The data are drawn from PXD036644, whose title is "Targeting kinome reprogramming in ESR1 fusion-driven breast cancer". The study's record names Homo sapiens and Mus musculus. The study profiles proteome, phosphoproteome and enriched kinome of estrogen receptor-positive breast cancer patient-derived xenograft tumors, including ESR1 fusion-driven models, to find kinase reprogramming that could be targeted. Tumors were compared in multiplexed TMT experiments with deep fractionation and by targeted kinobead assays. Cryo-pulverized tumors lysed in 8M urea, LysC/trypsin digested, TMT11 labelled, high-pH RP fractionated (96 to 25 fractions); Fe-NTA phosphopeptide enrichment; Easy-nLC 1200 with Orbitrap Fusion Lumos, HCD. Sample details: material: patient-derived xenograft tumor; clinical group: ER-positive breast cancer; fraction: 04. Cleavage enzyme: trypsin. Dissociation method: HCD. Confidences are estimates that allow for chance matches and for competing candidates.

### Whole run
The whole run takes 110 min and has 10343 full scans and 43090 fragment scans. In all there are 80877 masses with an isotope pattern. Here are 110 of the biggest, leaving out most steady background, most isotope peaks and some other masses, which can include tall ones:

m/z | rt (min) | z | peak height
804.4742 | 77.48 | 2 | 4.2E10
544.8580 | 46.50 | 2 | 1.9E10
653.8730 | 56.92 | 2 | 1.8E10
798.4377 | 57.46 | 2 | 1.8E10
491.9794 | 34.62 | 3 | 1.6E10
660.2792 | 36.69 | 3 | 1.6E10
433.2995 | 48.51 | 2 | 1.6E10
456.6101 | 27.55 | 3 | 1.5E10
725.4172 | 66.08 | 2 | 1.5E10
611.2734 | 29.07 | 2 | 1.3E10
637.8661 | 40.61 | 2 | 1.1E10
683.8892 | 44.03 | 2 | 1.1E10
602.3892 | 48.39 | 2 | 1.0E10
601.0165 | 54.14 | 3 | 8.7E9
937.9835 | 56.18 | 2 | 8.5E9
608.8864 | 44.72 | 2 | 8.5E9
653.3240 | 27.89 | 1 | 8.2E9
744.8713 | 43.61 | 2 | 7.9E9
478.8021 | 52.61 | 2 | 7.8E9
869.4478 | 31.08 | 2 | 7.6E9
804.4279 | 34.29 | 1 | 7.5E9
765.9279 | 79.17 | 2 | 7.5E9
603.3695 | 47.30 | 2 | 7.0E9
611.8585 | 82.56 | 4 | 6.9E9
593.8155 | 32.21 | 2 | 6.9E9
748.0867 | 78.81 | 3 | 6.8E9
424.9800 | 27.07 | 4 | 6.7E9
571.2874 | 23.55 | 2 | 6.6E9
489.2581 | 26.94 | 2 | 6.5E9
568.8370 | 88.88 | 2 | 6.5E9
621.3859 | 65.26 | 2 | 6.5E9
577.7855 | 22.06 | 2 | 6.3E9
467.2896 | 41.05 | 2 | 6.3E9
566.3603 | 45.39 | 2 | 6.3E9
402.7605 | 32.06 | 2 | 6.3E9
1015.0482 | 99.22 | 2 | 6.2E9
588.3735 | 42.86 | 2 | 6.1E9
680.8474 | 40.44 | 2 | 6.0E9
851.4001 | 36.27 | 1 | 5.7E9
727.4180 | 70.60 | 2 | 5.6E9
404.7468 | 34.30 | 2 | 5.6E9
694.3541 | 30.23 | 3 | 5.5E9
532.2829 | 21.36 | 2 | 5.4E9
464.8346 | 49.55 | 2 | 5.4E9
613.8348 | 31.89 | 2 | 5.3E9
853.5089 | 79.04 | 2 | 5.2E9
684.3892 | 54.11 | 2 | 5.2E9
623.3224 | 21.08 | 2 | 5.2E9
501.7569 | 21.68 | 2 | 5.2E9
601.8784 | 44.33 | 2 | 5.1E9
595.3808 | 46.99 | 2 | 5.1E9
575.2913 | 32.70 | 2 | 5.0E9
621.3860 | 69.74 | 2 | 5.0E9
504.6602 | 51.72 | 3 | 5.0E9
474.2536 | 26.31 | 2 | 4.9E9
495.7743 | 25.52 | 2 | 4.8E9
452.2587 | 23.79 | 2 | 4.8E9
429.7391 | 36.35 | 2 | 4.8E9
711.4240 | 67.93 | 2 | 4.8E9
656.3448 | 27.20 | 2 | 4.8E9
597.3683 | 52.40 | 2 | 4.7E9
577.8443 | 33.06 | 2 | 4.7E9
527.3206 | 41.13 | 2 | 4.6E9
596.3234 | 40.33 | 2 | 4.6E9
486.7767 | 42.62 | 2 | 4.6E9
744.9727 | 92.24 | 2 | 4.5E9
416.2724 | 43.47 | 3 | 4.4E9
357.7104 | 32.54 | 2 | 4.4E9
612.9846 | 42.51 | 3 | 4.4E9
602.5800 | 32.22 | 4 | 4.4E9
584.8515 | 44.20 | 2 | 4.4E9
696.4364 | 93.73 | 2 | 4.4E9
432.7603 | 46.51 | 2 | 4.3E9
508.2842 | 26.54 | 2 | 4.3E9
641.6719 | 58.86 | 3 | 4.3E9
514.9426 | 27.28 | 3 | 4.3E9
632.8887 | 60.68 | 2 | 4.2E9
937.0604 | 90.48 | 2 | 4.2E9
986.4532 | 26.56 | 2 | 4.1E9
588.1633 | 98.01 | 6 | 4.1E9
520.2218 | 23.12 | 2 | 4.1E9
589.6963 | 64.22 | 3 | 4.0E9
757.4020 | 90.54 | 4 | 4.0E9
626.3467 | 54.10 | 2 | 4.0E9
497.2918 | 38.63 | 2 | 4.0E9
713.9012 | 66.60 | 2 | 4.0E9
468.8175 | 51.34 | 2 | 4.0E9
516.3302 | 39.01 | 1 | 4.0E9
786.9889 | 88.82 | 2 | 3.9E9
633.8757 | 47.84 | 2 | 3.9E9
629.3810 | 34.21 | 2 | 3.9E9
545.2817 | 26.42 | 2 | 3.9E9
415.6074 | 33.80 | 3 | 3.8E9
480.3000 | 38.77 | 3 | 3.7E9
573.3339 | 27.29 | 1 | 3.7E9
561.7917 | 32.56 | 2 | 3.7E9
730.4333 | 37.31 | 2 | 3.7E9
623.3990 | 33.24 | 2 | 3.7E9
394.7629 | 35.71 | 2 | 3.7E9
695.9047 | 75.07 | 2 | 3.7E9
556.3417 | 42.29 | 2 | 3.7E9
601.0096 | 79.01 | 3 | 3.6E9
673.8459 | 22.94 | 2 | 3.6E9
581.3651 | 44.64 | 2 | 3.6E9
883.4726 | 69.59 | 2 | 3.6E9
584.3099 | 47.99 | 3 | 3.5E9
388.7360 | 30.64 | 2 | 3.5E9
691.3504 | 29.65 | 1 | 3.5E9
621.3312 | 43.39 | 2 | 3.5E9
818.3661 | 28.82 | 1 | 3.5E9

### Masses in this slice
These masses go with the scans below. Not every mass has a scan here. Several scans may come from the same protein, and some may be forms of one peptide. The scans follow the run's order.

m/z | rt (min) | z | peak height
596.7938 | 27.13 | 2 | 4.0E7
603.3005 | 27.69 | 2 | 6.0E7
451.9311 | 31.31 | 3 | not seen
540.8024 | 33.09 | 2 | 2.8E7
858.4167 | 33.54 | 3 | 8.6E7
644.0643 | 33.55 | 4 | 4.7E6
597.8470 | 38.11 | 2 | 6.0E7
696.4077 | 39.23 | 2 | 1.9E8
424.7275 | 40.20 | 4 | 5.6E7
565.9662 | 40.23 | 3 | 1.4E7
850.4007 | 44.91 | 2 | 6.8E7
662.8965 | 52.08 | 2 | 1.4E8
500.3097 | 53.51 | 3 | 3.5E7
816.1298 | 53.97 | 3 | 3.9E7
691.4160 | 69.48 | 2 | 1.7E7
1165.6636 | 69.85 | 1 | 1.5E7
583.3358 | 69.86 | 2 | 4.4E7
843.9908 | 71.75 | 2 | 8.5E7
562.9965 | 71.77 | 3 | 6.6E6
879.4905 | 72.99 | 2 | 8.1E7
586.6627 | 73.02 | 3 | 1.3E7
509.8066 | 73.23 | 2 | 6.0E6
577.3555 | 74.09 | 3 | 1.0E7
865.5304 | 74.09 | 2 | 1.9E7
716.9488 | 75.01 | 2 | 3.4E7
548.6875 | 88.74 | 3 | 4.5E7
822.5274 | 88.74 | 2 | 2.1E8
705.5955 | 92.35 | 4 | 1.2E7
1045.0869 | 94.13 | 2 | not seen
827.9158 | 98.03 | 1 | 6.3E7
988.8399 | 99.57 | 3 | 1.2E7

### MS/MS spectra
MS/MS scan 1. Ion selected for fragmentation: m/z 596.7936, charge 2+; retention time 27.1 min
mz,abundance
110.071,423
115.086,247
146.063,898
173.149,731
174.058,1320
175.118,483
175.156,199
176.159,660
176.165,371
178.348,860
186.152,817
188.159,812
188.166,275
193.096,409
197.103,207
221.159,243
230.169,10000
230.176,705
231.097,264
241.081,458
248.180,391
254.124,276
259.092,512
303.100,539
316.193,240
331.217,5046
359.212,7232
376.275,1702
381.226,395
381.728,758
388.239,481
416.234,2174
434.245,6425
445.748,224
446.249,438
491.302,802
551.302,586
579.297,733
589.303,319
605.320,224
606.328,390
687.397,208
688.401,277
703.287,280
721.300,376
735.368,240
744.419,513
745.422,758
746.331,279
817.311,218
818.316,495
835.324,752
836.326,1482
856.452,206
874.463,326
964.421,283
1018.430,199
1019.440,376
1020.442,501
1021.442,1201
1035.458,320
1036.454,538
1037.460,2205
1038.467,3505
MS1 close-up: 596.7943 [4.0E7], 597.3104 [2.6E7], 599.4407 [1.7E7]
Ions assigned:
ion	m/z
a(1)+	146.063
b(1)+	174.058
whole tag	230.169
b(2)+	303.100
y(1)+	376.275
y(5)++	381.226
y(6)++	445.748
y(2)+	491.302
y(4)-NH3+	687.397
y(5)-NH3+	744.419
b(7)+	817.311
Proposed sequence: [+42.0106]-MEEGGRDK[+229.1629] (strong)
From: 26S proteasome non-ATPase regulatory subunit 2 (PSMD2, Q13200, Homo sapiens)

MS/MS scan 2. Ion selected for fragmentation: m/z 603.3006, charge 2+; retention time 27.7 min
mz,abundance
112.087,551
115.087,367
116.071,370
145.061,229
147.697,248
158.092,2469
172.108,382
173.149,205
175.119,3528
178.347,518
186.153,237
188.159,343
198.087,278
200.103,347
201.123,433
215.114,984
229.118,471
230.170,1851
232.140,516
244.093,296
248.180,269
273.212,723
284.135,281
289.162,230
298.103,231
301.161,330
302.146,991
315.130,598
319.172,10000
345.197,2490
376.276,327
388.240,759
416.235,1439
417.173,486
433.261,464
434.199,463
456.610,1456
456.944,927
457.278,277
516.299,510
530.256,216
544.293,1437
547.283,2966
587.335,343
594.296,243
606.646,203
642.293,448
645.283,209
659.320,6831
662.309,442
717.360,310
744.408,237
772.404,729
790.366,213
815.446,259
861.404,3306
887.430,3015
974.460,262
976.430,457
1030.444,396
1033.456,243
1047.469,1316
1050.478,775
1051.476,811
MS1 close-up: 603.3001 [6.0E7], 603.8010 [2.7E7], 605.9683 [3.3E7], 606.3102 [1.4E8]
Ions assigned:
ion	m/z
imm. R-NH3	112.087
int(SG)	145.061
y(1)-NH3+	158.092
int(AQ-CO)	172.108
y(1)+	175.119
int(AQ)	200.103
int(DL-CO)	201.123
y(2)-NH3+	215.114
int(DL)	229.118
whole tag	230.170
y(2)+	232.140
int(QD)	244.093
y(3)-H2O+	301.161
y(3)-NH3+	302.146
int(AQD)	315.130
y(3)+	319.172
b(1)+	345.197
a(2)+	388.240
b(2)+	416.235
y(4)-NH3+	417.173
y(4)+	434.199
a(3)+	516.299
y(5)-NH3+	530.256
b(3)+	544.293
y(5)+	547.283
precursor-H2O++	594.296
b(4)-NH3+	642.293
y(6)-NH3+	645.283
b(4)+	659.320
y(6)+	662.309
a(5)+	744.408
b(5)+	772.404
y(7)+	790.366
y(8)+	861.404
b(6)+	887.430
b(7)+	974.460
Proposed sequence: [+229.1629]-DAQDLDSGR (very strong)
From: RUN and FYVE domain-containing protein 1 (Rufy1, Q8BIJ7, Mus musculus)

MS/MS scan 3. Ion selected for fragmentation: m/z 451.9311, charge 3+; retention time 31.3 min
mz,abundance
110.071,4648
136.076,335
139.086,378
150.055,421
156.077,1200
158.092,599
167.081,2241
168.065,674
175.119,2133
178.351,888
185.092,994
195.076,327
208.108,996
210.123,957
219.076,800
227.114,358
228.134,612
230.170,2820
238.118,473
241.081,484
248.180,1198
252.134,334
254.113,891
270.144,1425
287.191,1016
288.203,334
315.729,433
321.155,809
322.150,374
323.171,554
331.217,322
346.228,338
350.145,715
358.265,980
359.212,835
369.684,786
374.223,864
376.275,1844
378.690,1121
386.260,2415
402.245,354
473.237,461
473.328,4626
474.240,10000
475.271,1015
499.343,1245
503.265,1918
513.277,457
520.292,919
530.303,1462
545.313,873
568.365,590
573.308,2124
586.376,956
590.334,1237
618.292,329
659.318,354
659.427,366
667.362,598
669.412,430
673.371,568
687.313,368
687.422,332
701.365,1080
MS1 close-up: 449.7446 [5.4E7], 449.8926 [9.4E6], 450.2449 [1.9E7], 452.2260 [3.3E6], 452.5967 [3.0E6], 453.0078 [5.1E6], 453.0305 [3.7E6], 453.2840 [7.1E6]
Ions assigned:
ion	m/z
imm. H	110.071
y(1)-NH3+	158.092
y(1)+	175.119
whole tag	230.170
b(1)+	287.191
y(2)+	288.203
a(2)+	358.265
b(2)+	386.260
y(3)+	402.245
b(3)+	499.343
y(4)-NH3+	513.277
y(4)+	530.303
b(4)-H2O+	568.365
b(4)+	586.376
b(9)++	590.334
a(5)+	659.427
y(5)+	667.362
b(5)-H2O+	669.412
b(5)+	687.422
Proposed sequence: [+229.1629]-GVLSTHQNIR (very strong)
From: Malonate--CoA ligase ACSF3, mitochondrial (ACSF3, Q4G176, Homo sapiens)

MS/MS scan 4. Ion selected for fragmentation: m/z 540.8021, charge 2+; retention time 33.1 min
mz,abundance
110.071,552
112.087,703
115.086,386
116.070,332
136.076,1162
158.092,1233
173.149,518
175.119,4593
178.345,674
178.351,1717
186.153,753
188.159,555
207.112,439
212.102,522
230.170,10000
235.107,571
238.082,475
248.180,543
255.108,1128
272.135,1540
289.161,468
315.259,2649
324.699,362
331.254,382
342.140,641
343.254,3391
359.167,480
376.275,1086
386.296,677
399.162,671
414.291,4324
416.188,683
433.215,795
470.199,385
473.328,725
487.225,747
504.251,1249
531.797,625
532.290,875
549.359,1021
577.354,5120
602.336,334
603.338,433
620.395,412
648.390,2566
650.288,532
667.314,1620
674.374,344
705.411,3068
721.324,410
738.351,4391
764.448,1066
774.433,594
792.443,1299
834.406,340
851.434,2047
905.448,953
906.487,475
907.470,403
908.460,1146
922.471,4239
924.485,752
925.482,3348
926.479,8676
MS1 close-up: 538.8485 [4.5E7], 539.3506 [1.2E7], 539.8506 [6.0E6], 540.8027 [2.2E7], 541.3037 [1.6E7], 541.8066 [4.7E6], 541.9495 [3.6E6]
Ions assigned:
ion	m/z
imm. R-NH3	112.087
imm. Y	136.076
y(1)-NH3+	158.092
y(1)+	175.119
int(AY-CO)	207.112
whole tag	230.170
int(AY)	235.107
y(2)-NH3+	272.135
y(2)+	289.161
a(1)+	315.259
b(1)+	343.254
y(3)-NH3+	359.167
a(2)+	386.296
b(2)+	414.291
y(4)-NH3+	416.188
y(4)+	433.215
y(5)-NH3+	487.225
y(5)+	504.251
precursor-H2O++	531.797
precursor-NH3++	532.290
a(3)+	549.359
b(3)+	577.354
a(4)+	620.395
b(4)+	648.390
y(6)-NH3+	650.288
y(6)+	667.314
b(5)+	705.411
y(7)-NH3+	721.324
y(7)+	738.351
a(6)+	764.448
b(6)-H2O+	774.433
b(6)+	792.443
b(7)+	906.487
Proposed sequence: [+229.1629]-LAYAGSNR (very strong)
From: 26S proteasome non-ATPase regulatory subunit 2 (PSMD2, Q13200, Homo sapiens)

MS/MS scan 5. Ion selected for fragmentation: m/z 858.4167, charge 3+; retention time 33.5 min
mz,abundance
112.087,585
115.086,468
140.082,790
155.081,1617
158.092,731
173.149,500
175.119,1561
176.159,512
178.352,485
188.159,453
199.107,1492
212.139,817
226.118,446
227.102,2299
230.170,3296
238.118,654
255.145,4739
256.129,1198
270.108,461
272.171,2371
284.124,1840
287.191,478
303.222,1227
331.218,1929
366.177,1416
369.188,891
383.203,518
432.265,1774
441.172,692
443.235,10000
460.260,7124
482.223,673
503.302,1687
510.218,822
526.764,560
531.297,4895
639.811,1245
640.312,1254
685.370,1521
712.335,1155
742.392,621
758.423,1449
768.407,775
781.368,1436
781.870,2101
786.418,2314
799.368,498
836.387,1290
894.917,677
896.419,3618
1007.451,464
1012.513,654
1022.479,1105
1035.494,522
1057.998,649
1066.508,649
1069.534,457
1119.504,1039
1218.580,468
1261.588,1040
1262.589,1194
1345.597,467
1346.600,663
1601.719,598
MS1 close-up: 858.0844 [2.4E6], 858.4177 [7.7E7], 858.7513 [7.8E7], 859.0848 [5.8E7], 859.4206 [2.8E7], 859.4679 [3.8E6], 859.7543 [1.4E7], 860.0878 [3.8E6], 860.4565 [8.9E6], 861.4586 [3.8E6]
Ions assigned:
ion	m/z
imm. R-NH3	112.087
int(PG)	155.081
y(1)-NH3+	158.092
y(1)+	175.119
int(TP)	199.107
int(APG)	226.118
int(PE)	227.102
whole tag	230.170
int(PGT-H2O)	238.118
y(2)-NH3+	255.145
int(PGT)	256.129
int(PGD)	270.108
y(2)+	272.171
int(PEG)	284.124
a(1)+	303.222
b(1)+	331.218
y(3)-NH3+	369.188
int(PER)	383.203
a(2)+	432.265
int(PGDGN)	441.172
y(4)+	443.235
b(2)+	460.260
int(PGTPE)	482.223
a(3)+	503.302
int(PEGPE)	510.218
y(10)++	526.764
b(3)+	531.297
y(12)++	639.811
y(12)++ iso1	640.312
b(5)+	685.370
y(7)+	712.335
a(6)+	758.423
b(6)-H2O+	768.407
y(15)++	781.368
y(15)++ iso1	781.870
b(6)+	786.418
y(8)+	799.368
y(9)+	896.419
b(8)+	1012.513
y(10)-NH3+	1035.494
b(9)+	1069.534
y(12)-NH3+	1261.588
y(12)-NH3+ iso1	1262.589
Proposed sequence: [+229.1629]-TEAPGTPEGPEPERPSPGDGNPR (very strong)
From: Solute carrier family 12 member 7 (SLC12A7, Q9Y666, Homo sapiens)

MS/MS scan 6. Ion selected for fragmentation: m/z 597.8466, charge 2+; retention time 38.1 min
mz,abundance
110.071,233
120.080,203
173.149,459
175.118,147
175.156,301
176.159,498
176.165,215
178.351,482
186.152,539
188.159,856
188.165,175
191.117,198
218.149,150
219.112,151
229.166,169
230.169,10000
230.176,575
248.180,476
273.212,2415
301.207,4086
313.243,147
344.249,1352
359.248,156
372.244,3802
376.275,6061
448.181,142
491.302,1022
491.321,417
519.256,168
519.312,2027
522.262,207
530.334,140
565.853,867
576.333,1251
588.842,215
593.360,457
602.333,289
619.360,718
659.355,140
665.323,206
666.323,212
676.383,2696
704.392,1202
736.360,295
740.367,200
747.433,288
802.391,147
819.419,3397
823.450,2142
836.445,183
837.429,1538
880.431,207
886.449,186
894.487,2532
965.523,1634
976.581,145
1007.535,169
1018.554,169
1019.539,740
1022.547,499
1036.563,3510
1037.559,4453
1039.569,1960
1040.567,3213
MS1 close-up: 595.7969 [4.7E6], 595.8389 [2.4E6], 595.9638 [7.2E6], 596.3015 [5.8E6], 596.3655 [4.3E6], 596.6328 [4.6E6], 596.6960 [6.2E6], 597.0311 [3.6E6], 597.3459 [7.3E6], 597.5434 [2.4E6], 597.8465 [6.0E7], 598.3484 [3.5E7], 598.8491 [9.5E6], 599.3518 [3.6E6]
Ions assigned:
ion	m/z
imm. F	120.080
int(AF-CO)	191.117
int(AF)	219.112
whole tag	230.169
a(1)+	273.212
b(1)+	301.207
a(2)+	344.249
y(1)-NH3+	359.248
b(2)+	372.244
y(1)+	376.275
int(FGQD)	448.181
y(2)+	491.302
a(3)+	491.321
b(3)+	519.312
b(4)+	576.333
precursor-H2O++	588.842
y(3)-NH3+	602.333
y(3)+	619.360
y(4)-NH3+	659.355
y(4)+	676.383
b(5)+	704.392
b(6)-NH3+	802.391
b(6)+	819.419
y(5)+	823.450
y(6)+	894.487
Proposed sequence: [+229.1629]-AAFGQDK[+229.1629] (very strong)
From: 26S proteasome non-ATPase regulatory subunit 2 (PSMD2, Q13200, Homo sapiens)

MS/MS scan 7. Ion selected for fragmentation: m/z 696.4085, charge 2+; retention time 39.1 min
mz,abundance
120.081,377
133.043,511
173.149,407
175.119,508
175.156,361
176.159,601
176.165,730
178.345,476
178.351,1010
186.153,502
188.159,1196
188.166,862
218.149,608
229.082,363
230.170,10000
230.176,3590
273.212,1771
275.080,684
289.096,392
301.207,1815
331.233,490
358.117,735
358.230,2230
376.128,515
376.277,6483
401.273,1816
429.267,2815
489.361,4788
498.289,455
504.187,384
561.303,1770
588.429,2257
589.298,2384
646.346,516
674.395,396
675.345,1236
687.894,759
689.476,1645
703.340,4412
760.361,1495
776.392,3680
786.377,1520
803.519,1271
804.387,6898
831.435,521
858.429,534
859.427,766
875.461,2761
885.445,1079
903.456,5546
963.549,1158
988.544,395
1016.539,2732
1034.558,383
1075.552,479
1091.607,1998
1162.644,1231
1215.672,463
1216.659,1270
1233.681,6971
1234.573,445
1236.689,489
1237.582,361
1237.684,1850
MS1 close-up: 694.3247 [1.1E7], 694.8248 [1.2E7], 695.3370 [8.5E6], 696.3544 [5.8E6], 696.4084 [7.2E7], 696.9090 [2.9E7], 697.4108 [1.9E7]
Ions assigned:
ion	m/z
imm. C(cam)	133.043
whole tag	230.170
a(1)+	273.212
int(C[+57.0215]N)	275.080
int(GAC[+57.0215])	289.096
b(1)+	301.207
int(C[+57.0215]NT-H2O)	358.117
b(2)+	358.230
int(C[+57.0215]NT)	376.128
y(1)+	376.277
a(3)+	401.273
b(3)+	429.267
y(2)+	489.361
a(4)+	561.303
y(3)+	588.429
b(4)+	589.298
a(5)+	675.345
precursor-NH3++	687.894
y(4)+	689.476
b(5)+	703.340
a(6)+	776.392
b(6)-H2O+	786.377
y(5)+	803.519
b(6)+	804.387
a(7)+	875.461
b(7)-H2O+	885.445
b(7)+	903.456
y(6)+	963.549
a(8)+	988.544
b(8)+	1016.539
y(8)+	1091.607
Proposed sequence: [+229.1629]-AGAC[+57.0215]NTVIK[+229.1629] (very strong)
From: Sarcoplasmic/endoplasmic reticulum calcium ATPase 3 (ATP2A3, Q93084, Homo sapiens)

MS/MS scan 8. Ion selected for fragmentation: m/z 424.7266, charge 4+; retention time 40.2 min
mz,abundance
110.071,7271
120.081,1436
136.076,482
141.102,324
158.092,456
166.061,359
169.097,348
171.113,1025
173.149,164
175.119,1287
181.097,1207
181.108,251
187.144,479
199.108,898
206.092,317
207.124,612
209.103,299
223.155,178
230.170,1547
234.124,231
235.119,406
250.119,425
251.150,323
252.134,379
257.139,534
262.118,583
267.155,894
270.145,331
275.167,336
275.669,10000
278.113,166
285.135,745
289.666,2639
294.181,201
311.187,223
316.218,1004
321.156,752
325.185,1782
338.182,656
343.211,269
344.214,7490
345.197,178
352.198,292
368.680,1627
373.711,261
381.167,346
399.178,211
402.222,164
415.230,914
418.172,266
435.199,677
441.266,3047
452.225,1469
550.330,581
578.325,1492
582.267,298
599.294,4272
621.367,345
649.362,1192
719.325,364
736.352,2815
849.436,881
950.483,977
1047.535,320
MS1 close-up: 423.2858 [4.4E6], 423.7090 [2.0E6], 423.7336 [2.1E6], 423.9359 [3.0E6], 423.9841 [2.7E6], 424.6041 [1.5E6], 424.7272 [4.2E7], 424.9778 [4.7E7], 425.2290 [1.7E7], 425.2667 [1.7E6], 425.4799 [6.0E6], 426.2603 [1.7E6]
Ions assigned:
ion	m/z
imm. H	110.071
imm. F	120.081
imm. Y	136.076
int(AP-CO)	141.102
y(1)-NH3+	158.092
int(AP)	169.097
int(PT-CO)	171.113
y(1)+	175.119
int(PT-H2O)	181.097
int(HA-CO)	181.108
int(PT)	199.108
int(PH-CO)	207.124
int(HA)	209.103
int(IH-CO)	223.155
whole tag	230.170
int(FN-CO)	234.124
int(PH)	235.119
int(NY-CO)	250.119
int(IH)	251.150
int(APT-H2O)	252.134
int(HF-CO)	257.139
int(FN)	262.118
int(APT)	270.145
int(NY)	278.113
int(HF)	285.135
b(3)++	289.666
a(1)+	316.218
y(2)-NH3+	321.156
b(4)++	325.185
y(2)+	338.182
b(1)+	344.214
int(TIH)	352.198
y(5)++	368.680
b(5)++	373.711
int(HFN)	399.178
b(6)-H2O++	415.230
y(3)-NH3+	435.199
b(2)+	441.266
y(3)+	452.225
a(3)+	550.330
b(3)+	578.325
y(4)-NH3+	582.267
y(4)+	599.294
a(4)+	621.367
b(4)+	649.362
y(5)-NH3+	719.325
y(5)+	736.352
y(6)+	849.436
y(7)+	950.483
y(8)+	1047.535
Proposed sequence: [+229.1629]-NPHAPTIHFNYR (very strong)
From: Oxygen-dependent coproporphyrinogen-III oxidase, mitochondrial (CPOX, P36551, Homo sapiens)

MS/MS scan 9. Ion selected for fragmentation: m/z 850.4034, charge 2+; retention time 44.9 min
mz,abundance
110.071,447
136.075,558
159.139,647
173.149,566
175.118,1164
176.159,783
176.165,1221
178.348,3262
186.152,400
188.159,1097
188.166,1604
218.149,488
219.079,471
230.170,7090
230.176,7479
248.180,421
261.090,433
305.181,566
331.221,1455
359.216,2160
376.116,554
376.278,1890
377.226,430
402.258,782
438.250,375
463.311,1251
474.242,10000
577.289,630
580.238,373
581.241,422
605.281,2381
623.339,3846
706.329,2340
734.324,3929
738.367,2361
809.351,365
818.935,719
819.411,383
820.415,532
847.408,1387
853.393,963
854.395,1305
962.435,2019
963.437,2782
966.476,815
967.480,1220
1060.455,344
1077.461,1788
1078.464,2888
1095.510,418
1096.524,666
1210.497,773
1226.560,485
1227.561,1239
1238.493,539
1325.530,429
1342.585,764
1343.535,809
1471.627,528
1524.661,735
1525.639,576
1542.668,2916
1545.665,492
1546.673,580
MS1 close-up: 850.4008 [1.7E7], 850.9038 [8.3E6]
Ions assigned:
ion	m/z
whole tag	230.170
int(ME)	261.090
a(1)+	331.221
b(1)+	359.216
int(DME)	376.116
y(1)+	376.278
y(2)+	463.311
b(2)+	474.242
a(3)+	577.289
b(3)+	605.281
y(3)+	623.339
a(4)+	706.329
b(4)+	734.324
y(4)+	738.367
a(5)+	819.411
b(5)+	847.408
y(5)+	853.393
b(6)+	962.435
y(6)+	966.476
b(7)+	1077.461
y(7)+	1095.510
y(8)+	1226.560
Proposed sequence: [+229.1629]-EDMELDDC[+57.0215]SK[+229.1629] (strong)
From: Sarcoplasmic/endoplasmic reticulum calcium ATPase 3 (ATP2A3, Q93084, Homo sapiens)

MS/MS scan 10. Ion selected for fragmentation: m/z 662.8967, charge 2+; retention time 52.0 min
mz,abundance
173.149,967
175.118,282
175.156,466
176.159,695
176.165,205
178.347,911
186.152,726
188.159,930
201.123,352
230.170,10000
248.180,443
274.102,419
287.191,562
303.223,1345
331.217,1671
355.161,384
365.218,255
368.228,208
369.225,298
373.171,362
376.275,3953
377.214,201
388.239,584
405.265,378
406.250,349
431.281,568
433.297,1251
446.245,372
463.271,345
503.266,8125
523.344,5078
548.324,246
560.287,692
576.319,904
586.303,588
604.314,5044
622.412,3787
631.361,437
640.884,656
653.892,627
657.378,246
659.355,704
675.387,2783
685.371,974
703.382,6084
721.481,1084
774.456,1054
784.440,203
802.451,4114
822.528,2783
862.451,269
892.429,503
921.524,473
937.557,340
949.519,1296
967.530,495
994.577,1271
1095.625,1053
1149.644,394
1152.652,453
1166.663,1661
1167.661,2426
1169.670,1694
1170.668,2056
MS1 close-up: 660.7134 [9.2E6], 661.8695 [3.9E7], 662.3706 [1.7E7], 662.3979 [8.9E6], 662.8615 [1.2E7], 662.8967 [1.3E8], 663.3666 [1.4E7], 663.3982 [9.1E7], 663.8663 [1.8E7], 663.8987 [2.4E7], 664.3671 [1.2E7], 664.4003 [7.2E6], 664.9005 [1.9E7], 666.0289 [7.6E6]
Ions assigned:
ion	m/z
int(TV)	201.123
whole tag	230.170
int(GDT)	274.102
a(1)+	303.223
b(1)+	331.217
int(GDTV)	373.171
y(1)+	376.275
b(2)+	388.239
b(3)+	503.266
y(2)+	523.344
a(4)+	576.319
b(4)-H2O+	586.303
b(4)+	604.314
y(3)+	622.412
precursor-H2O++	653.892
a(5)+	675.387
b(5)-H2O+	685.371
b(5)+	703.382
y(4)+	721.481
a(6)+	774.456
b(6)-H2O+	784.440
b(6)+	802.451
y(5)+	822.528
a(7)+	921.524
y(6)+	937.557
b(7)+	949.519
y(7)+	994.577
Proposed sequence: [+229.1629]-TGDTVVFK[+229.1629] (very strong)
From: Malonate--CoA ligase ACSF3, mitochondrial (ACSF3, Q4G176, Homo sapiens)

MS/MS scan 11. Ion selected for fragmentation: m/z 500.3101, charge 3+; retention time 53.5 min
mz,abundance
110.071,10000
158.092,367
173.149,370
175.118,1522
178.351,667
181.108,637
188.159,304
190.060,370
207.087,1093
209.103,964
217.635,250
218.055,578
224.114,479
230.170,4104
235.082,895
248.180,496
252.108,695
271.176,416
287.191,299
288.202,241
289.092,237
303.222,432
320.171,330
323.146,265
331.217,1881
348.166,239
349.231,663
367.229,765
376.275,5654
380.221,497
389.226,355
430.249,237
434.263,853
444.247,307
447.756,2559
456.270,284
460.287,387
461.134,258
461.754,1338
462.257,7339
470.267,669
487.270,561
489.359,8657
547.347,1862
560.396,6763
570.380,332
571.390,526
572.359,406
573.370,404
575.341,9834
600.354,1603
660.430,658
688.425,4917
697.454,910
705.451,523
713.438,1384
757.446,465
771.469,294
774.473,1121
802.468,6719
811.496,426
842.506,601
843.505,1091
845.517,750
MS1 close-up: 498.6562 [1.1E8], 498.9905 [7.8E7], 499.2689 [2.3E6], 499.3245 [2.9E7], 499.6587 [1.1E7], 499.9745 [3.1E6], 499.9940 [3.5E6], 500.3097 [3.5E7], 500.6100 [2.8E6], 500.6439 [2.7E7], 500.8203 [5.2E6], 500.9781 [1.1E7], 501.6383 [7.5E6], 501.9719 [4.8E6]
Ions assigned:
ion	m/z
imm. H	110.071
int(HA-CO)	181.108
int(HA)	209.103
int(NH-CO)	224.114
whole tag	230.170
int(NH)	252.108
a(1)+	303.222
int(NHA)	323.146
b(1)+	331.217
y(4)++	349.231
y(1)+	376.275
a(2)+	434.263
b(2)-H2O+	444.247
b(6)-NH3++	461.754
b(2)+	462.257
b(6)++	470.267
y(2)+	489.359
a(3)+	547.347
y(3)+	560.396
b(3)+	575.341
a(4)+	660.430
b(4)+	688.425
y(4)+	697.454
a(5)+	774.473
b(5)+	802.468
y(5)+	811.496
Proposed sequence: [+229.1629]-TMLINHALK[+229.1629] (very strong)
From: Origin recognition complex subunit 4 (ORC4, O43929, Homo sapiens)

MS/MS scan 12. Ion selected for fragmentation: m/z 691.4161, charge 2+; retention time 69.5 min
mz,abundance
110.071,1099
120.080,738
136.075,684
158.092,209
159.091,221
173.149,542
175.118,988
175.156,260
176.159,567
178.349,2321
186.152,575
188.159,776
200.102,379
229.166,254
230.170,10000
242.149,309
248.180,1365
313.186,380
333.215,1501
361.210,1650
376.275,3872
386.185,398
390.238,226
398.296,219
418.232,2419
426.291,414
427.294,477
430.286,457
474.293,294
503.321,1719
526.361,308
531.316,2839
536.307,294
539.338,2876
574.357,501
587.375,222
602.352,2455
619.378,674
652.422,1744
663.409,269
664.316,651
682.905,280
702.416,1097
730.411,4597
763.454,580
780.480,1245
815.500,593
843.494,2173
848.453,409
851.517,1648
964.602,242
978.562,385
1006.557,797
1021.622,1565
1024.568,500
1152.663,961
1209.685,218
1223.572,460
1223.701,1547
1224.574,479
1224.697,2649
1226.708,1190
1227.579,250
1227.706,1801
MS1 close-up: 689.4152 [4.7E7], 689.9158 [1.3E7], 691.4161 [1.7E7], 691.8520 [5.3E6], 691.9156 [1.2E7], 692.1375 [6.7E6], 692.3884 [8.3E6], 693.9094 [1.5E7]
Ions assigned:
ion	m/z
imm. Y	136.075
whole tag	230.170
a(1)+	333.215
b(1)+	361.210
y(1)+	376.275
b(2)+	474.293
y(2)+	539.338
a(3)+	574.357
b(3)+	602.352
y(3)+	652.422
precursor-NH3++	682.905
a(4)+	702.416
b(4)+	730.411
y(4)-NH3+	763.454
y(4)+	780.480
a(5)+	815.500
b(5)+	843.494
a(6)+	978.562
b(6)+	1006.557
y(6)+	1021.622
Proposed sequence: [+229.1629]-MIQQLYK[+229.1629] (very weak); or [+229.1629]-MIQQYLK[+229.1629] (very weak)
The peaks leave doubt about the order of one residue pair.

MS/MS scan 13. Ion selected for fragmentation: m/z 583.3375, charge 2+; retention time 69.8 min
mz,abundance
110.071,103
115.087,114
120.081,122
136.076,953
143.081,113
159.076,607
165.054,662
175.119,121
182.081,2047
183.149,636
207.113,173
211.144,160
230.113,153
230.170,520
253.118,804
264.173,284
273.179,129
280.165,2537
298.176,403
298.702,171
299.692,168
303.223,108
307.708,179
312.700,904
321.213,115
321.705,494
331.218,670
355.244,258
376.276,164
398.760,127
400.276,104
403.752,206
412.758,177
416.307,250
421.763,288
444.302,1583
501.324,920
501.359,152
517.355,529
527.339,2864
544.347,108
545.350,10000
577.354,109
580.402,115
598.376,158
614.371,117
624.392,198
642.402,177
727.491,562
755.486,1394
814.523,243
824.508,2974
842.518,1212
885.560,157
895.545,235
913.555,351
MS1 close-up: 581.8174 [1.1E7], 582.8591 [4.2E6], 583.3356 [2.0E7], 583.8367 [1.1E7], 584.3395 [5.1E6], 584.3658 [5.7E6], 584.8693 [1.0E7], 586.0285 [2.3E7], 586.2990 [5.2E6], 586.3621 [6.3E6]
Ions assigned:
ion	m/z
int(AA-CO)	115.087
imm. Y	136.076
int(AA)	143.081
int(SA)	159.076
y(1)+	182.081
int(PI-CO)	183.149
int(PI)	211.144
int(SAA)	230.113
whole tag	230.170
y(2)+	253.118
int(PIS-H2O)	280.165
int(PIS)	298.176
a(1)+	303.223
b(1)+	331.218
a(2)+	416.307
b(2)+	444.302
a(3)+	517.355
b(3)-H2O+	527.339
b(3)+	545.350
b(4)-H2O+	624.392
b(4)+	642.402
a(5)+	727.491
b(5)+	755.486
a(6)+	814.523
b(6)-H2O+	824.508
b(6)+	842.518
a(7)+	885.560
b(7)-H2O+	895.545
b(7)+	913.555
Proposed sequence: [+229.1629]-TLTPISAAY (very strong)
From: Bifunctional purine biosynthesis protein ATIC (ATIC, P31939, Homo sapiens)

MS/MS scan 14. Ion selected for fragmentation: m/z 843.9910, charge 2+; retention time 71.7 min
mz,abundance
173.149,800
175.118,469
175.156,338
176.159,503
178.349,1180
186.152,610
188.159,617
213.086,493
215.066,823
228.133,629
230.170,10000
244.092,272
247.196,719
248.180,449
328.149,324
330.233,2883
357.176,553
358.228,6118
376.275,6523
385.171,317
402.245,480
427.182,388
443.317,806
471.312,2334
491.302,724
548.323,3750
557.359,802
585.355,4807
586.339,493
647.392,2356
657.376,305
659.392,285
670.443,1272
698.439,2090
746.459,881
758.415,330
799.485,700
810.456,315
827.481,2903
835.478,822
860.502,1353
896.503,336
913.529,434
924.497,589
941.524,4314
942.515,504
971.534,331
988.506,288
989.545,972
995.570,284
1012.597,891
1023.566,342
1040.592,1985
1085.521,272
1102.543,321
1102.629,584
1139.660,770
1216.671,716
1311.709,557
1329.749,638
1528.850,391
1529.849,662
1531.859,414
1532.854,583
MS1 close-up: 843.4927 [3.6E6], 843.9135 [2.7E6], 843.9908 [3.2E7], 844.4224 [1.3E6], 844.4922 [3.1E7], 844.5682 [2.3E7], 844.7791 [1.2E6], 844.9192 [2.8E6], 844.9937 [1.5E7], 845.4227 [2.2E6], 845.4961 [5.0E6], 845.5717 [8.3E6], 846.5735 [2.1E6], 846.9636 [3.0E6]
Ions assigned:
ion	m/z
int(LN)	228.133
whole tag	230.170
int(EN)	244.092
a(1)+	330.233
int(NLE)	357.176
b(1)+	358.228
y(1)+	376.275
a(2)+	443.317
b(2)+	471.312
y(2)+	491.302
y(3)+	548.323
a(3)+	557.359
b(3)+	585.355
y(4)+	647.392
a(4)+	670.443
b(4)+	698.439
y(5)+	746.459
a(5)+	799.485
b(5)-NH3+	810.456
b(5)+	827.481
precursor-NH3++	835.478
y(6)+	860.502
a(6)+	913.529
b(6)-NH3+	924.497
b(6)+	941.524
y(7)-H2O+	971.534
y(7)+	989.545
a(7)+	1012.597
b(7)-NH3+	1023.566
b(7)+	1040.592
y(8)+	1102.629
b(8)+	1139.660
y(9)+	1216.671
b(10)+	1311.709
y(10)+	1329.749
Proposed sequence: [+229.1629]-QLNLENVVGDK[+229.1629] (very strong)
From: Origin recognition complex subunit 4 (ORC4, O43929, Homo sapiens)

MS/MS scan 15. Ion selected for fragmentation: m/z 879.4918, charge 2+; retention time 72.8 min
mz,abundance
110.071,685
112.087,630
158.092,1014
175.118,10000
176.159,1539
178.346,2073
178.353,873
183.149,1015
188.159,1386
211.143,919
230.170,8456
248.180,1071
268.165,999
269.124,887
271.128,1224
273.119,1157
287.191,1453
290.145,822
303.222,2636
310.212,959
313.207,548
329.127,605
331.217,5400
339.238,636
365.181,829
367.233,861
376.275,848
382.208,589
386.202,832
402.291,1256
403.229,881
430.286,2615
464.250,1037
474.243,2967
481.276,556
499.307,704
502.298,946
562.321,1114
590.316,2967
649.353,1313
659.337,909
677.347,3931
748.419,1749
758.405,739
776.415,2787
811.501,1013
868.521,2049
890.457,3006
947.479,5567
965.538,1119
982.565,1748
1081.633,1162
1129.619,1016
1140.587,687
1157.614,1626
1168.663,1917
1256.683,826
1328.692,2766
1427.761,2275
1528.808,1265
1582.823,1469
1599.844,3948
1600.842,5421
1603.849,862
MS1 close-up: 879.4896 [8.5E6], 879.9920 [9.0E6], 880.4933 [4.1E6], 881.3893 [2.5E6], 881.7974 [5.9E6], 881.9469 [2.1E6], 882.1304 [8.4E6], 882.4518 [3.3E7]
Ions assigned:
ion	m/z
imm. R-NH3	112.087
y(1)-NH3+	158.092
y(1)+	175.118
int(PL-CO)	183.149
int(PL)	211.143
whole tag	230.170
int(GPL)	268.165
int(NGP)	269.124
y(2)-NH3+	273.119
y(2)+	290.145
a(1)+	303.222
int(PLV)	310.212
b(1)+	331.217
int(GPLV)	367.233
int(NGPL)	382.208
y(3)-NH3+	386.202
a(2)+	402.291
y(3)+	403.229
b(2)+	430.286
y(4)+	502.298
a(3)+	562.321
b(3)+	590.316
a(4)+	649.353
b(4)-H2O+	659.337
b(4)+	677.347
a(5)+	748.419
b(5)-H2O+	758.405
b(5)+	776.415
y(7)+	811.501
y(8)+	868.521
b(6)+	890.457
b(7)+	947.479
y(9)-NH3+	965.538
y(9)+	982.565
y(10)+	1081.633
a(9)+	1129.619
b(9)-NH3+	1140.587
b(9)+	1157.614
y(11)+	1168.663
b(10)+	1256.683
y(12)+	1328.692
y(13)+	1427.761
Proposed sequence: [+229.1629]-TVC[+57.0215]SVNGPLVVLDR (very strong)
From: V-type proton ATPase subunit B, kidney isoform (ATP6V1B1, P15313, Homo sapiens)

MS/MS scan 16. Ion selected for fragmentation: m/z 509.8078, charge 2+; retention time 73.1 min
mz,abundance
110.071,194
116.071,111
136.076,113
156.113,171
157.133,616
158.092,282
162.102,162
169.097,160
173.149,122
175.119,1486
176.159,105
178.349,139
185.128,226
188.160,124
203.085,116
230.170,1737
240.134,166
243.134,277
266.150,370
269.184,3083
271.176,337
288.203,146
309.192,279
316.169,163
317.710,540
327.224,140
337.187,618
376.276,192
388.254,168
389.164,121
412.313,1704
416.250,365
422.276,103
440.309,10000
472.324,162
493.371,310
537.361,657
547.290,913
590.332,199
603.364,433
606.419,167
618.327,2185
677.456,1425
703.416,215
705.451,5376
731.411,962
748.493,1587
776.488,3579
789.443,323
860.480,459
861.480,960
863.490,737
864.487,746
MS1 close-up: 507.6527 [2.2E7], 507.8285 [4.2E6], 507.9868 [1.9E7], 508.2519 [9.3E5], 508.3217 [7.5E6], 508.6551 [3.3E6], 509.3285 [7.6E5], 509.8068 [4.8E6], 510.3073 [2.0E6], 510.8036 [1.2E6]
Ions assigned:
ion	m/z
y(1)-NH3+	158.092
y(1)+	175.119
whole tag	230.170
y(2)-NH3+	271.176
y(2)+	288.203
y(4)+	472.324
b(3)+	547.290
a(4)+	590.332
b(4)+	618.327
a(5)+	703.416
b(5)+	731.411
Proposed sequence: [+229.1629]-ETSALLR (weak); or [+229.1629]-HGHGLLR (very weak)
Another sequence also explains some of the peaks.
From: Casein kinase II subunit alpha'-interacting protein (Csnk2a2ip, Q8CH19, Mus musculus), if the peptide is right

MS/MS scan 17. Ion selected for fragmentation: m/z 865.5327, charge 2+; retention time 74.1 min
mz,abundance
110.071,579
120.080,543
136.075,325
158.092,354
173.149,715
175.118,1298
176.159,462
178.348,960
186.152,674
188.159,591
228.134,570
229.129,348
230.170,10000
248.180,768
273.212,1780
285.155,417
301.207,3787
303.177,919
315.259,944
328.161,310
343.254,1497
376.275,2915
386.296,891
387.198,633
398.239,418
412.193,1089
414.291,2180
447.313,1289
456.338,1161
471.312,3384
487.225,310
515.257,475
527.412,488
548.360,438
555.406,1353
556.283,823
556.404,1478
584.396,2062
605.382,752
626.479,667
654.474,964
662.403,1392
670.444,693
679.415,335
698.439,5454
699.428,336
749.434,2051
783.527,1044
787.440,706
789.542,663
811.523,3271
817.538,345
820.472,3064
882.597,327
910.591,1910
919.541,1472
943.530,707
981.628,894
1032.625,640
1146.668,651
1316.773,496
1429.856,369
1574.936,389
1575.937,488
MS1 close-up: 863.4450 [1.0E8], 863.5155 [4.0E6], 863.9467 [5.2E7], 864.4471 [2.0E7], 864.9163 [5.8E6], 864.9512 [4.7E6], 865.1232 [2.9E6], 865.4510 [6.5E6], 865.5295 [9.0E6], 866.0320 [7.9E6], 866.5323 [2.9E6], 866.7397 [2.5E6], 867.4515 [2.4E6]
Ions assigned:
ion	m/z
int(LN)	228.134
whole tag	230.170
a(1)+	273.212
int(GLN)	285.155
b(1)+	301.207
y(1)+	376.275
a(2)+	386.296
int(LGLN)	398.239
b(2)+	414.291
y(2)+	447.313
b(3)+	471.312
y(3)+	548.360
a(4)+	556.404
b(4)+	584.396
y(4)+	605.382
y(5)+	662.403
a(5)+	670.444
b(5)+	698.439
y(6)+	749.434
a(6)+	783.527
b(6)+	811.523
y(7)+	820.472
a(7)+	882.597
b(7)+	910.591
y(8)+	919.541
b(8)+	981.628
y(9)+	1032.625
y(10)+	1146.668
y(12)+	1316.773
y(13)+	1429.856
Proposed sequence: [+229.1629]-ALGLNLVASGGTAK[+229.1629] (very strong)
From: Bifunctional purine biosynthesis protein ATIC (ATIC, P31939, Homo sapiens)

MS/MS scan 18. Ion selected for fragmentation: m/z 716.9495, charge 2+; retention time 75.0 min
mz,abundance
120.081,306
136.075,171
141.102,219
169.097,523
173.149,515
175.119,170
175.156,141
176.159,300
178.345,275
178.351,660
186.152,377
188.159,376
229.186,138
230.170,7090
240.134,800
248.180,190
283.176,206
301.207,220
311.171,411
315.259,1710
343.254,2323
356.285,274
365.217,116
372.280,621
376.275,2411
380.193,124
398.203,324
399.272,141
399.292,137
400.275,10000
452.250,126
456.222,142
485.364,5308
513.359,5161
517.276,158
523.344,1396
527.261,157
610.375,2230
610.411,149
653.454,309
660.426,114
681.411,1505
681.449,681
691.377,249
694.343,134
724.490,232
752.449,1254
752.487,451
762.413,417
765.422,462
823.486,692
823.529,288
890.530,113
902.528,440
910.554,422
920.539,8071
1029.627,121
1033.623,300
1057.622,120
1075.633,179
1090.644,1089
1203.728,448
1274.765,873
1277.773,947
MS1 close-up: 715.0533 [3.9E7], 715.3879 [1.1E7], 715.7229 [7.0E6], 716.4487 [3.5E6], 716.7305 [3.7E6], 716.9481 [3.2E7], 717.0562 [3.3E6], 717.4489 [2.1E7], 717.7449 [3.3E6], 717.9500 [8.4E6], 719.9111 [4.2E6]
Ions assigned:
ion	m/z
imm. F	120.081
int(PA-CO)	141.102
int(PA)	169.097
whole tag	230.170
int(PAA)	240.134
int(PAAA)	311.171
a(1)+	315.259
b(1)+	343.254
a(2)+	372.280
y(1)+	376.275
int(PAAAS)	398.203
b(2)+	400.275
a(3)+	485.364
b(3)+	513.359
y(2)+	523.344
y(3)+	610.375
b(4)+	610.411
a(5)+	653.454
y(4)+	681.411
b(5)+	681.449
a(6)+	724.490
y(5)+	752.449
b(6)+	752.487
y(6)+	823.486
b(7)+	823.529
y(7)-H2O+	902.528
b(8)+	910.554
y(7)+	920.539
a(9)+	1029.627
y(8)+	1033.623
b(9)+	1057.622
y(9)+	1090.644
Proposed sequence: [+229.1629]-LGIPAAASFK[+229.1629] (very strong)
From: Bifunctional purine biosynthesis protein ATIC (ATIC, P31939, Homo sapiens)

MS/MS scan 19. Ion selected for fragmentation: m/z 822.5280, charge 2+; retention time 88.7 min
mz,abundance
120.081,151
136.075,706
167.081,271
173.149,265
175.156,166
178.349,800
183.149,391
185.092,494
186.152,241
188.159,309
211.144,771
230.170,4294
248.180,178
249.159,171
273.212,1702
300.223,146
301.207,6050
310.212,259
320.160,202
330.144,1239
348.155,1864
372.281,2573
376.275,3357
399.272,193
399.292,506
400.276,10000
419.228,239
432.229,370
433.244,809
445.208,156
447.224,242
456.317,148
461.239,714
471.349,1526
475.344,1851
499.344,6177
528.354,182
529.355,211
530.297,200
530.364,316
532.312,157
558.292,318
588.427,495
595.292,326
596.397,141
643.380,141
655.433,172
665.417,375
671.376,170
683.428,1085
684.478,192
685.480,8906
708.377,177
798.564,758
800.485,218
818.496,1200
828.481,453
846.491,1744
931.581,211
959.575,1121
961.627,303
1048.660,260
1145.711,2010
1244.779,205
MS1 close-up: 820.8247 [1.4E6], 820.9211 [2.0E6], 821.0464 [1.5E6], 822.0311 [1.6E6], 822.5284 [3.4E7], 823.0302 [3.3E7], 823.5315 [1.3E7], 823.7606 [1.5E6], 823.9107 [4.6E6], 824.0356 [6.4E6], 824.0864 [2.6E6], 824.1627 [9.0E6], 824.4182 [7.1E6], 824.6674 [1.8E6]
Ions assigned:
ion	m/z
imm. Y	136.075
int(PS-H2O)	167.081
int(IP-CO)	183.149
int(PS)	185.092
int(IP)	211.144
whole tag	230.170
a(1)+	273.212
b(1)+	301.207
int(PLV)	310.212
int(PSY-H2O)	330.144
int(PSY)	348.155
a(2)+	372.281
y(1)+	376.275
b(2)+	400.276
int(VPSY)	447.224
int(PSYI)	461.239
a(3)+	471.349
y(2)+	475.344
b(3)+	499.344
int(PSYIP)	558.292
y(3)+	588.427
b(4)+	596.397
a(5)+	655.433
b(5)-H2O+	665.417
int(PSYIPL)	671.376
b(5)+	683.428
y(4)+	685.480
y(5)+	798.564
a(6)+	818.496
b(6)-H2O+	828.481
b(6)+	846.491
a(7)+	931.581
b(7)+	959.575
y(6)+	961.627
y(7)+	1048.660
y(8)+	1145.711
y(9)+	1244.779
Proposed sequence: [+229.1629]-AVVPSYIPLVK[+229.1629] (very strong)
From: Oxygen-dependent coproporphyrinogen-III oxidase, mitochondrial (CPOX, P36551, Homo sapiens)

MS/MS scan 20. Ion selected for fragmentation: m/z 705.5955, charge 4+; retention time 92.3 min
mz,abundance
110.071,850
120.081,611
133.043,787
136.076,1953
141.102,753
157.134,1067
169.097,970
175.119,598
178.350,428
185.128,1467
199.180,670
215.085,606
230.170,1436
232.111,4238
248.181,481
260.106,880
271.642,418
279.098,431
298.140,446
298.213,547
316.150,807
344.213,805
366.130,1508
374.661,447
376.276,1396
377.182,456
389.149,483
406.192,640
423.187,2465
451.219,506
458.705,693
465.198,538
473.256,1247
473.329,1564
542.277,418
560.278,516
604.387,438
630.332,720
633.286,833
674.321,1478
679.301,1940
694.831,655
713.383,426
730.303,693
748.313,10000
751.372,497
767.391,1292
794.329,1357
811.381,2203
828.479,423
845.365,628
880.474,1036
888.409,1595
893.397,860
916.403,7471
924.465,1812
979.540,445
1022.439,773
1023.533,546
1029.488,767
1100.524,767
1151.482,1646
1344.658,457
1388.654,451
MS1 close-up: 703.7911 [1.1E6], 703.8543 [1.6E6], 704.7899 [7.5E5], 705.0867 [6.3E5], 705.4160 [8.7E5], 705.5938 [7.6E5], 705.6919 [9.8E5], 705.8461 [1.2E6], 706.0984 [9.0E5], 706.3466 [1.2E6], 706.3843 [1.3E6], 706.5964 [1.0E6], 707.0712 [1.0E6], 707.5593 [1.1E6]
Ions assigned:
ion	m/z
imm. H	110.071
imm. C(cam)	133.043
imm. Y	136.076
y(1)+	175.119
whole tag	230.170
int(LSD-H2O)	298.140
int(LAL)	298.213
int(LSD)	316.150
b(1)+	344.213
int(SDY)	366.130
y(7)++	458.705
int(SDYV)	465.198
b(2)+	473.256
b(3)+	633.286
b(4)-H2O+	730.303
b(4)+	748.313
b(5)+	845.365
a(6)+	888.409
b(6)+	916.403
b(7)+	1029.488
b(8)+	1100.524
Proposed sequence: [+229.1629]-NEC[+57.0215]DPALALLSDYVLH[+57.0215]NSNTMR (very weak)
From: 26S proteasome non-ATPase regulatory subunit 2 (PSMD2, Q13200, Homo sapiens), if the peptide is right

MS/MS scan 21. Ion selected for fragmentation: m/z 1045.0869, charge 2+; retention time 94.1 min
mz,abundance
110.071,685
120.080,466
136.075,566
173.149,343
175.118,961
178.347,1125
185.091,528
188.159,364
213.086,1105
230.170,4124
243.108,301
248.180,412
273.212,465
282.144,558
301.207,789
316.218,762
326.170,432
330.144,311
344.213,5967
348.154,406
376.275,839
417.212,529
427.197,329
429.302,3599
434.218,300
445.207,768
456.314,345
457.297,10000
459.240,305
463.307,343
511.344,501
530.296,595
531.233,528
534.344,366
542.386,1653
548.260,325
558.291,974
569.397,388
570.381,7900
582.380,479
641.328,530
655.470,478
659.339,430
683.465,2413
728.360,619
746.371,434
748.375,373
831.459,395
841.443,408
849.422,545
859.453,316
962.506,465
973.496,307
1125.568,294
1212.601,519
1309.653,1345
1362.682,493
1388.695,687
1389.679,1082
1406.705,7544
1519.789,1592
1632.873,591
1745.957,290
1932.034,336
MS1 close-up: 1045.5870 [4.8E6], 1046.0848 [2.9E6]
Ions assigned:
ion	m/z
imm. Y	136.075
y(1)+	175.118
int(PS)	185.091
whole tag	230.170
int(NQ)	243.108
int(PPS)	282.144
a(1)+	316.218
int(PSY-H2O)	330.144
b(1)+	344.213
int(PSY)	348.154
a(2)+	429.302
y(3)+	434.218
int(PPSY)	445.207
b(2)+	457.297
y(4)-NH3+	531.233
a(3)+	542.386
y(4)+	548.260
int(PPSYL)	558.291
b(3)+	570.381
a(4)+	655.470
int(PPSYLT)	659.339
b(4)+	683.465
y(6)+	748.375
y(7)+	849.422
y(8)+	962.506
y(9)+	1125.568
y(10)+	1212.601
y(11)+	1309.653
y(12)-H2O+	1388.695
y(12)-NH3+	1389.679
y(12)+	1406.705
y(13)+	1519.789
y(14)+	1632.873
y(15)+	1745.957
Proposed sequence: [+229.1629]-NLIIPPSYLTSINQMR (very strong)
From: Diacylglycerol kinase epsilon (DGKE, P52429, Homo sapiens)

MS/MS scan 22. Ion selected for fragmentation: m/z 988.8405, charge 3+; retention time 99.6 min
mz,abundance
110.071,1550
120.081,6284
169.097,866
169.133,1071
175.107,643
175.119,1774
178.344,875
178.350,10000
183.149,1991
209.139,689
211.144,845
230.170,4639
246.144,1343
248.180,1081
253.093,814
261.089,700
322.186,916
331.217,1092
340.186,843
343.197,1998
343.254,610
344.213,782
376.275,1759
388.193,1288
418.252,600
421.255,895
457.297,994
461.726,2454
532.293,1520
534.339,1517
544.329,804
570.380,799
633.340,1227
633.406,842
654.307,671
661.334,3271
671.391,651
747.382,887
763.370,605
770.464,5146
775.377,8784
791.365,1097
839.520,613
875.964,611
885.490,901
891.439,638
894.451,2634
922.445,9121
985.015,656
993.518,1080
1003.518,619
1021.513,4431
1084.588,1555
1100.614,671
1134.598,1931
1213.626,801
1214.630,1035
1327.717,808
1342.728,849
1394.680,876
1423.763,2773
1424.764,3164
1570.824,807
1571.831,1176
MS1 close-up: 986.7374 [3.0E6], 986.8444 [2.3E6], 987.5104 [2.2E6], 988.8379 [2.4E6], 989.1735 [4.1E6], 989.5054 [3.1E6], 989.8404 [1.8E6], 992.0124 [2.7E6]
Ions assigned:
ion	m/z
imm. H	110.071
imm. F	120.081
y(1)+	175.119
int(PI-CO)	183.149
int(PI)	211.144
whole tag	230.170
int(DH)	253.093
int(ME)	261.089
y(2)+	322.186
b(1)+	331.217
int(PIE)	340.186
b(2)+	418.252
y(3)+	421.255
b(3)+	532.293
y(4)+	534.339
a(4)+	633.340
y(5)+	633.406
int(PIEAQD)	654.307
b(4)+	661.334
a(5)+	747.382
y(6)+	770.464
b(5)+	775.377
y(7)+	885.490
a(6)+	894.451
b(6)+	922.445
a(7)+	993.518
b(7)+	1021.513
y(9)+	1084.588
b(8)+	1134.598
y(10)+	1213.626
y(10)+ iso1	1214.630
b(10)+	1394.680
y(12)+	1423.763
y(12)+ iso1	1424.764
y(13)+	1570.824
y(13)+ iso1	1571.831
Proposed sequence: [+229.1629]-TSNENFVLMEFPIEAQDHVLVFR (very strong)
From: Platelet endothelial cell adhesion molecule (Pecam1, Q08481, Mus musculus)

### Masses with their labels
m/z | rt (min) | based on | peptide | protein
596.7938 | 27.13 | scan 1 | [+42.0106]-MEEGGRDK[+229.1629] | PSMD2
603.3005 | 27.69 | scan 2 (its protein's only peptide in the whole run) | [+229.1629]-DAQDLDSGR | Rufy1 (rests on one peptide)
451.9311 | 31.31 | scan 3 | [+229.1629]-GVLSTHQNIR | ACSF3
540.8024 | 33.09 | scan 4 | [+229.1629]-LAYAGSNR | PSMD2
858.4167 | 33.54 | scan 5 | [+229.1629]-TEAPGTPEGPEPERPSPGDGNPR | SLC12A7
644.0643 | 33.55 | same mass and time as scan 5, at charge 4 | [+229.1629]-TEAPGTPEGPEPERPSPGDGNPR | SLC12A7
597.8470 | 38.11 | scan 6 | [+229.1629]-AAFGQDK[+229.1629] | PSMD2
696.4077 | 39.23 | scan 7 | [+229.1629]-AGAC[+57.0215]NTVIK[+229.1629] | ATP2A3
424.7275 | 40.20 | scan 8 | [+229.1629]-NPHAPTIHFNYR | CPOX
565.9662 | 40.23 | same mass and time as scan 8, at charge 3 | [+229.1629]-NPHAPTIHFNYR | CPOX
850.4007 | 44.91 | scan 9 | [+229.1629]-EDMELDDC[+57.0215]SK[+229.1629] | ATP2A3
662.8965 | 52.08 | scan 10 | [+229.1629]-TGDTVVFK[+229.1629] | ACSF3
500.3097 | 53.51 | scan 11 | [+229.1629]-TMLINHALK[+229.1629] | ORC4
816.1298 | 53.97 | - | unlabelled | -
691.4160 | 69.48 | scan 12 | [+229.1629]-MIQQLYK[+229.1629] (only a guess) | -
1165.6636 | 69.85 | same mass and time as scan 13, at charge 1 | [+229.1629]-TLTPISAAY | ATIC
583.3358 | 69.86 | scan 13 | [+229.1629]-TLTPISAAY | ATIC
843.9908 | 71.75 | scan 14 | [+229.1629]-QLNLENVVGDK[+229.1629] | ORC4
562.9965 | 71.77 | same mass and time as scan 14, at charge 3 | [+229.1629]-QLNLENVVGDK[+229.1629] | ORC4
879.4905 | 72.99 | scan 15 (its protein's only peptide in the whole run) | [+229.1629]-TVC[+57.0215]SVNGPLVVLDR | ATP6V1B1 (rests on one peptide)
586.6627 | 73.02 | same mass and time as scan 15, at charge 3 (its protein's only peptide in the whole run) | [+229.1629]-TVC[+57.0215]SVNGPLVVLDR | ATP6V1B1 (rests on one peptide)
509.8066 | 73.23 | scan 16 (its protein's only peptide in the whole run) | [+229.1629]-ETSALLR (only a guess) | Csnk2a2ip, if the peptide is right (rests on one peptide)
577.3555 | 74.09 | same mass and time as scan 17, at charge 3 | [+229.1629]-ALGLNLVASGGTAK[+229.1629] | ATIC
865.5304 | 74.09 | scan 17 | [+229.1629]-ALGLNLVASGGTAK[+229.1629] | ATIC
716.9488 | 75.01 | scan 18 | [+229.1629]-LGIPAAASFK[+229.1629] | ATIC
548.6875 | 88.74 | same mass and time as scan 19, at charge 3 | [+229.1629]-AVVPSYIPLVK[+229.1629] | CPOX
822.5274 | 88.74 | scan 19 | [+229.1629]-AVVPSYIPLVK[+229.1629] | CPOX
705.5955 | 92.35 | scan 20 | [+229.1629]-NEC[+57.0215]DPALALLSDYVLH[+57.0215]NSNTMR (only a guess) | PSMD2, if the peptide is right
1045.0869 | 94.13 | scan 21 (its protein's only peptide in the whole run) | [+229.1629]-NLIIPPSYLTSINQMR | DGKE (rests on one peptide)
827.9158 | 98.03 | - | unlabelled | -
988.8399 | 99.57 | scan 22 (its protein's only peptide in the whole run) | [+229.1629]-TSNENFVLMEFPIEAQDHVLVFR | Pecam1 (rests on one peptide)

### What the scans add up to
- Scans 1, 4 and 6: 3 peptides of 26S proteasome non-ATPase regulatory subunit 2 (PSMD2, Q13200, Homo sapiens). These scans cover residues 1-8, 383-389 and 487-494 of its 908 residues. Scan 20 may belong here too.
- Scans 3 and 10: 2 peptides of Malonate--CoA ligase ACSF3, mitochondrial (ACSF3, Q4G176, Homo sapiens). These scans cover residues 211-220 and 455-462 of its 576 residues.
- Scans 7 and 9: 2 peptides of Sarcoplasmic/endoplasmic reticulum calcium ATPase 3 (ATP2A3, Q93084, Homo sapiens). These scans cover residues 468-476 and 574-583 of its 999 residues.
- Scans 8 and 19: 2 peptides of Oxygen-dependent coproporphyrinogen-III oxidase, mitochondrial (CPOX, P36551, Homo sapiens). These scans cover residues 251-262 and 360-370 of its 454 residues.
- Scans 11 and 14: 2 peptides of Origin recognition complex subunit 4 (ORC4, O43929, Homo sapiens). These scans cover residues 74-82 and 117-127 of its 436 residues.
- Scans 13, 17 and 18: 3 peptides of Bifunctional purine biosynthesis protein ATIC (ATIC, P31939, Homo sapiens). These scans cover residues 26-39, 257-266 and 295-303 of its 592 residues.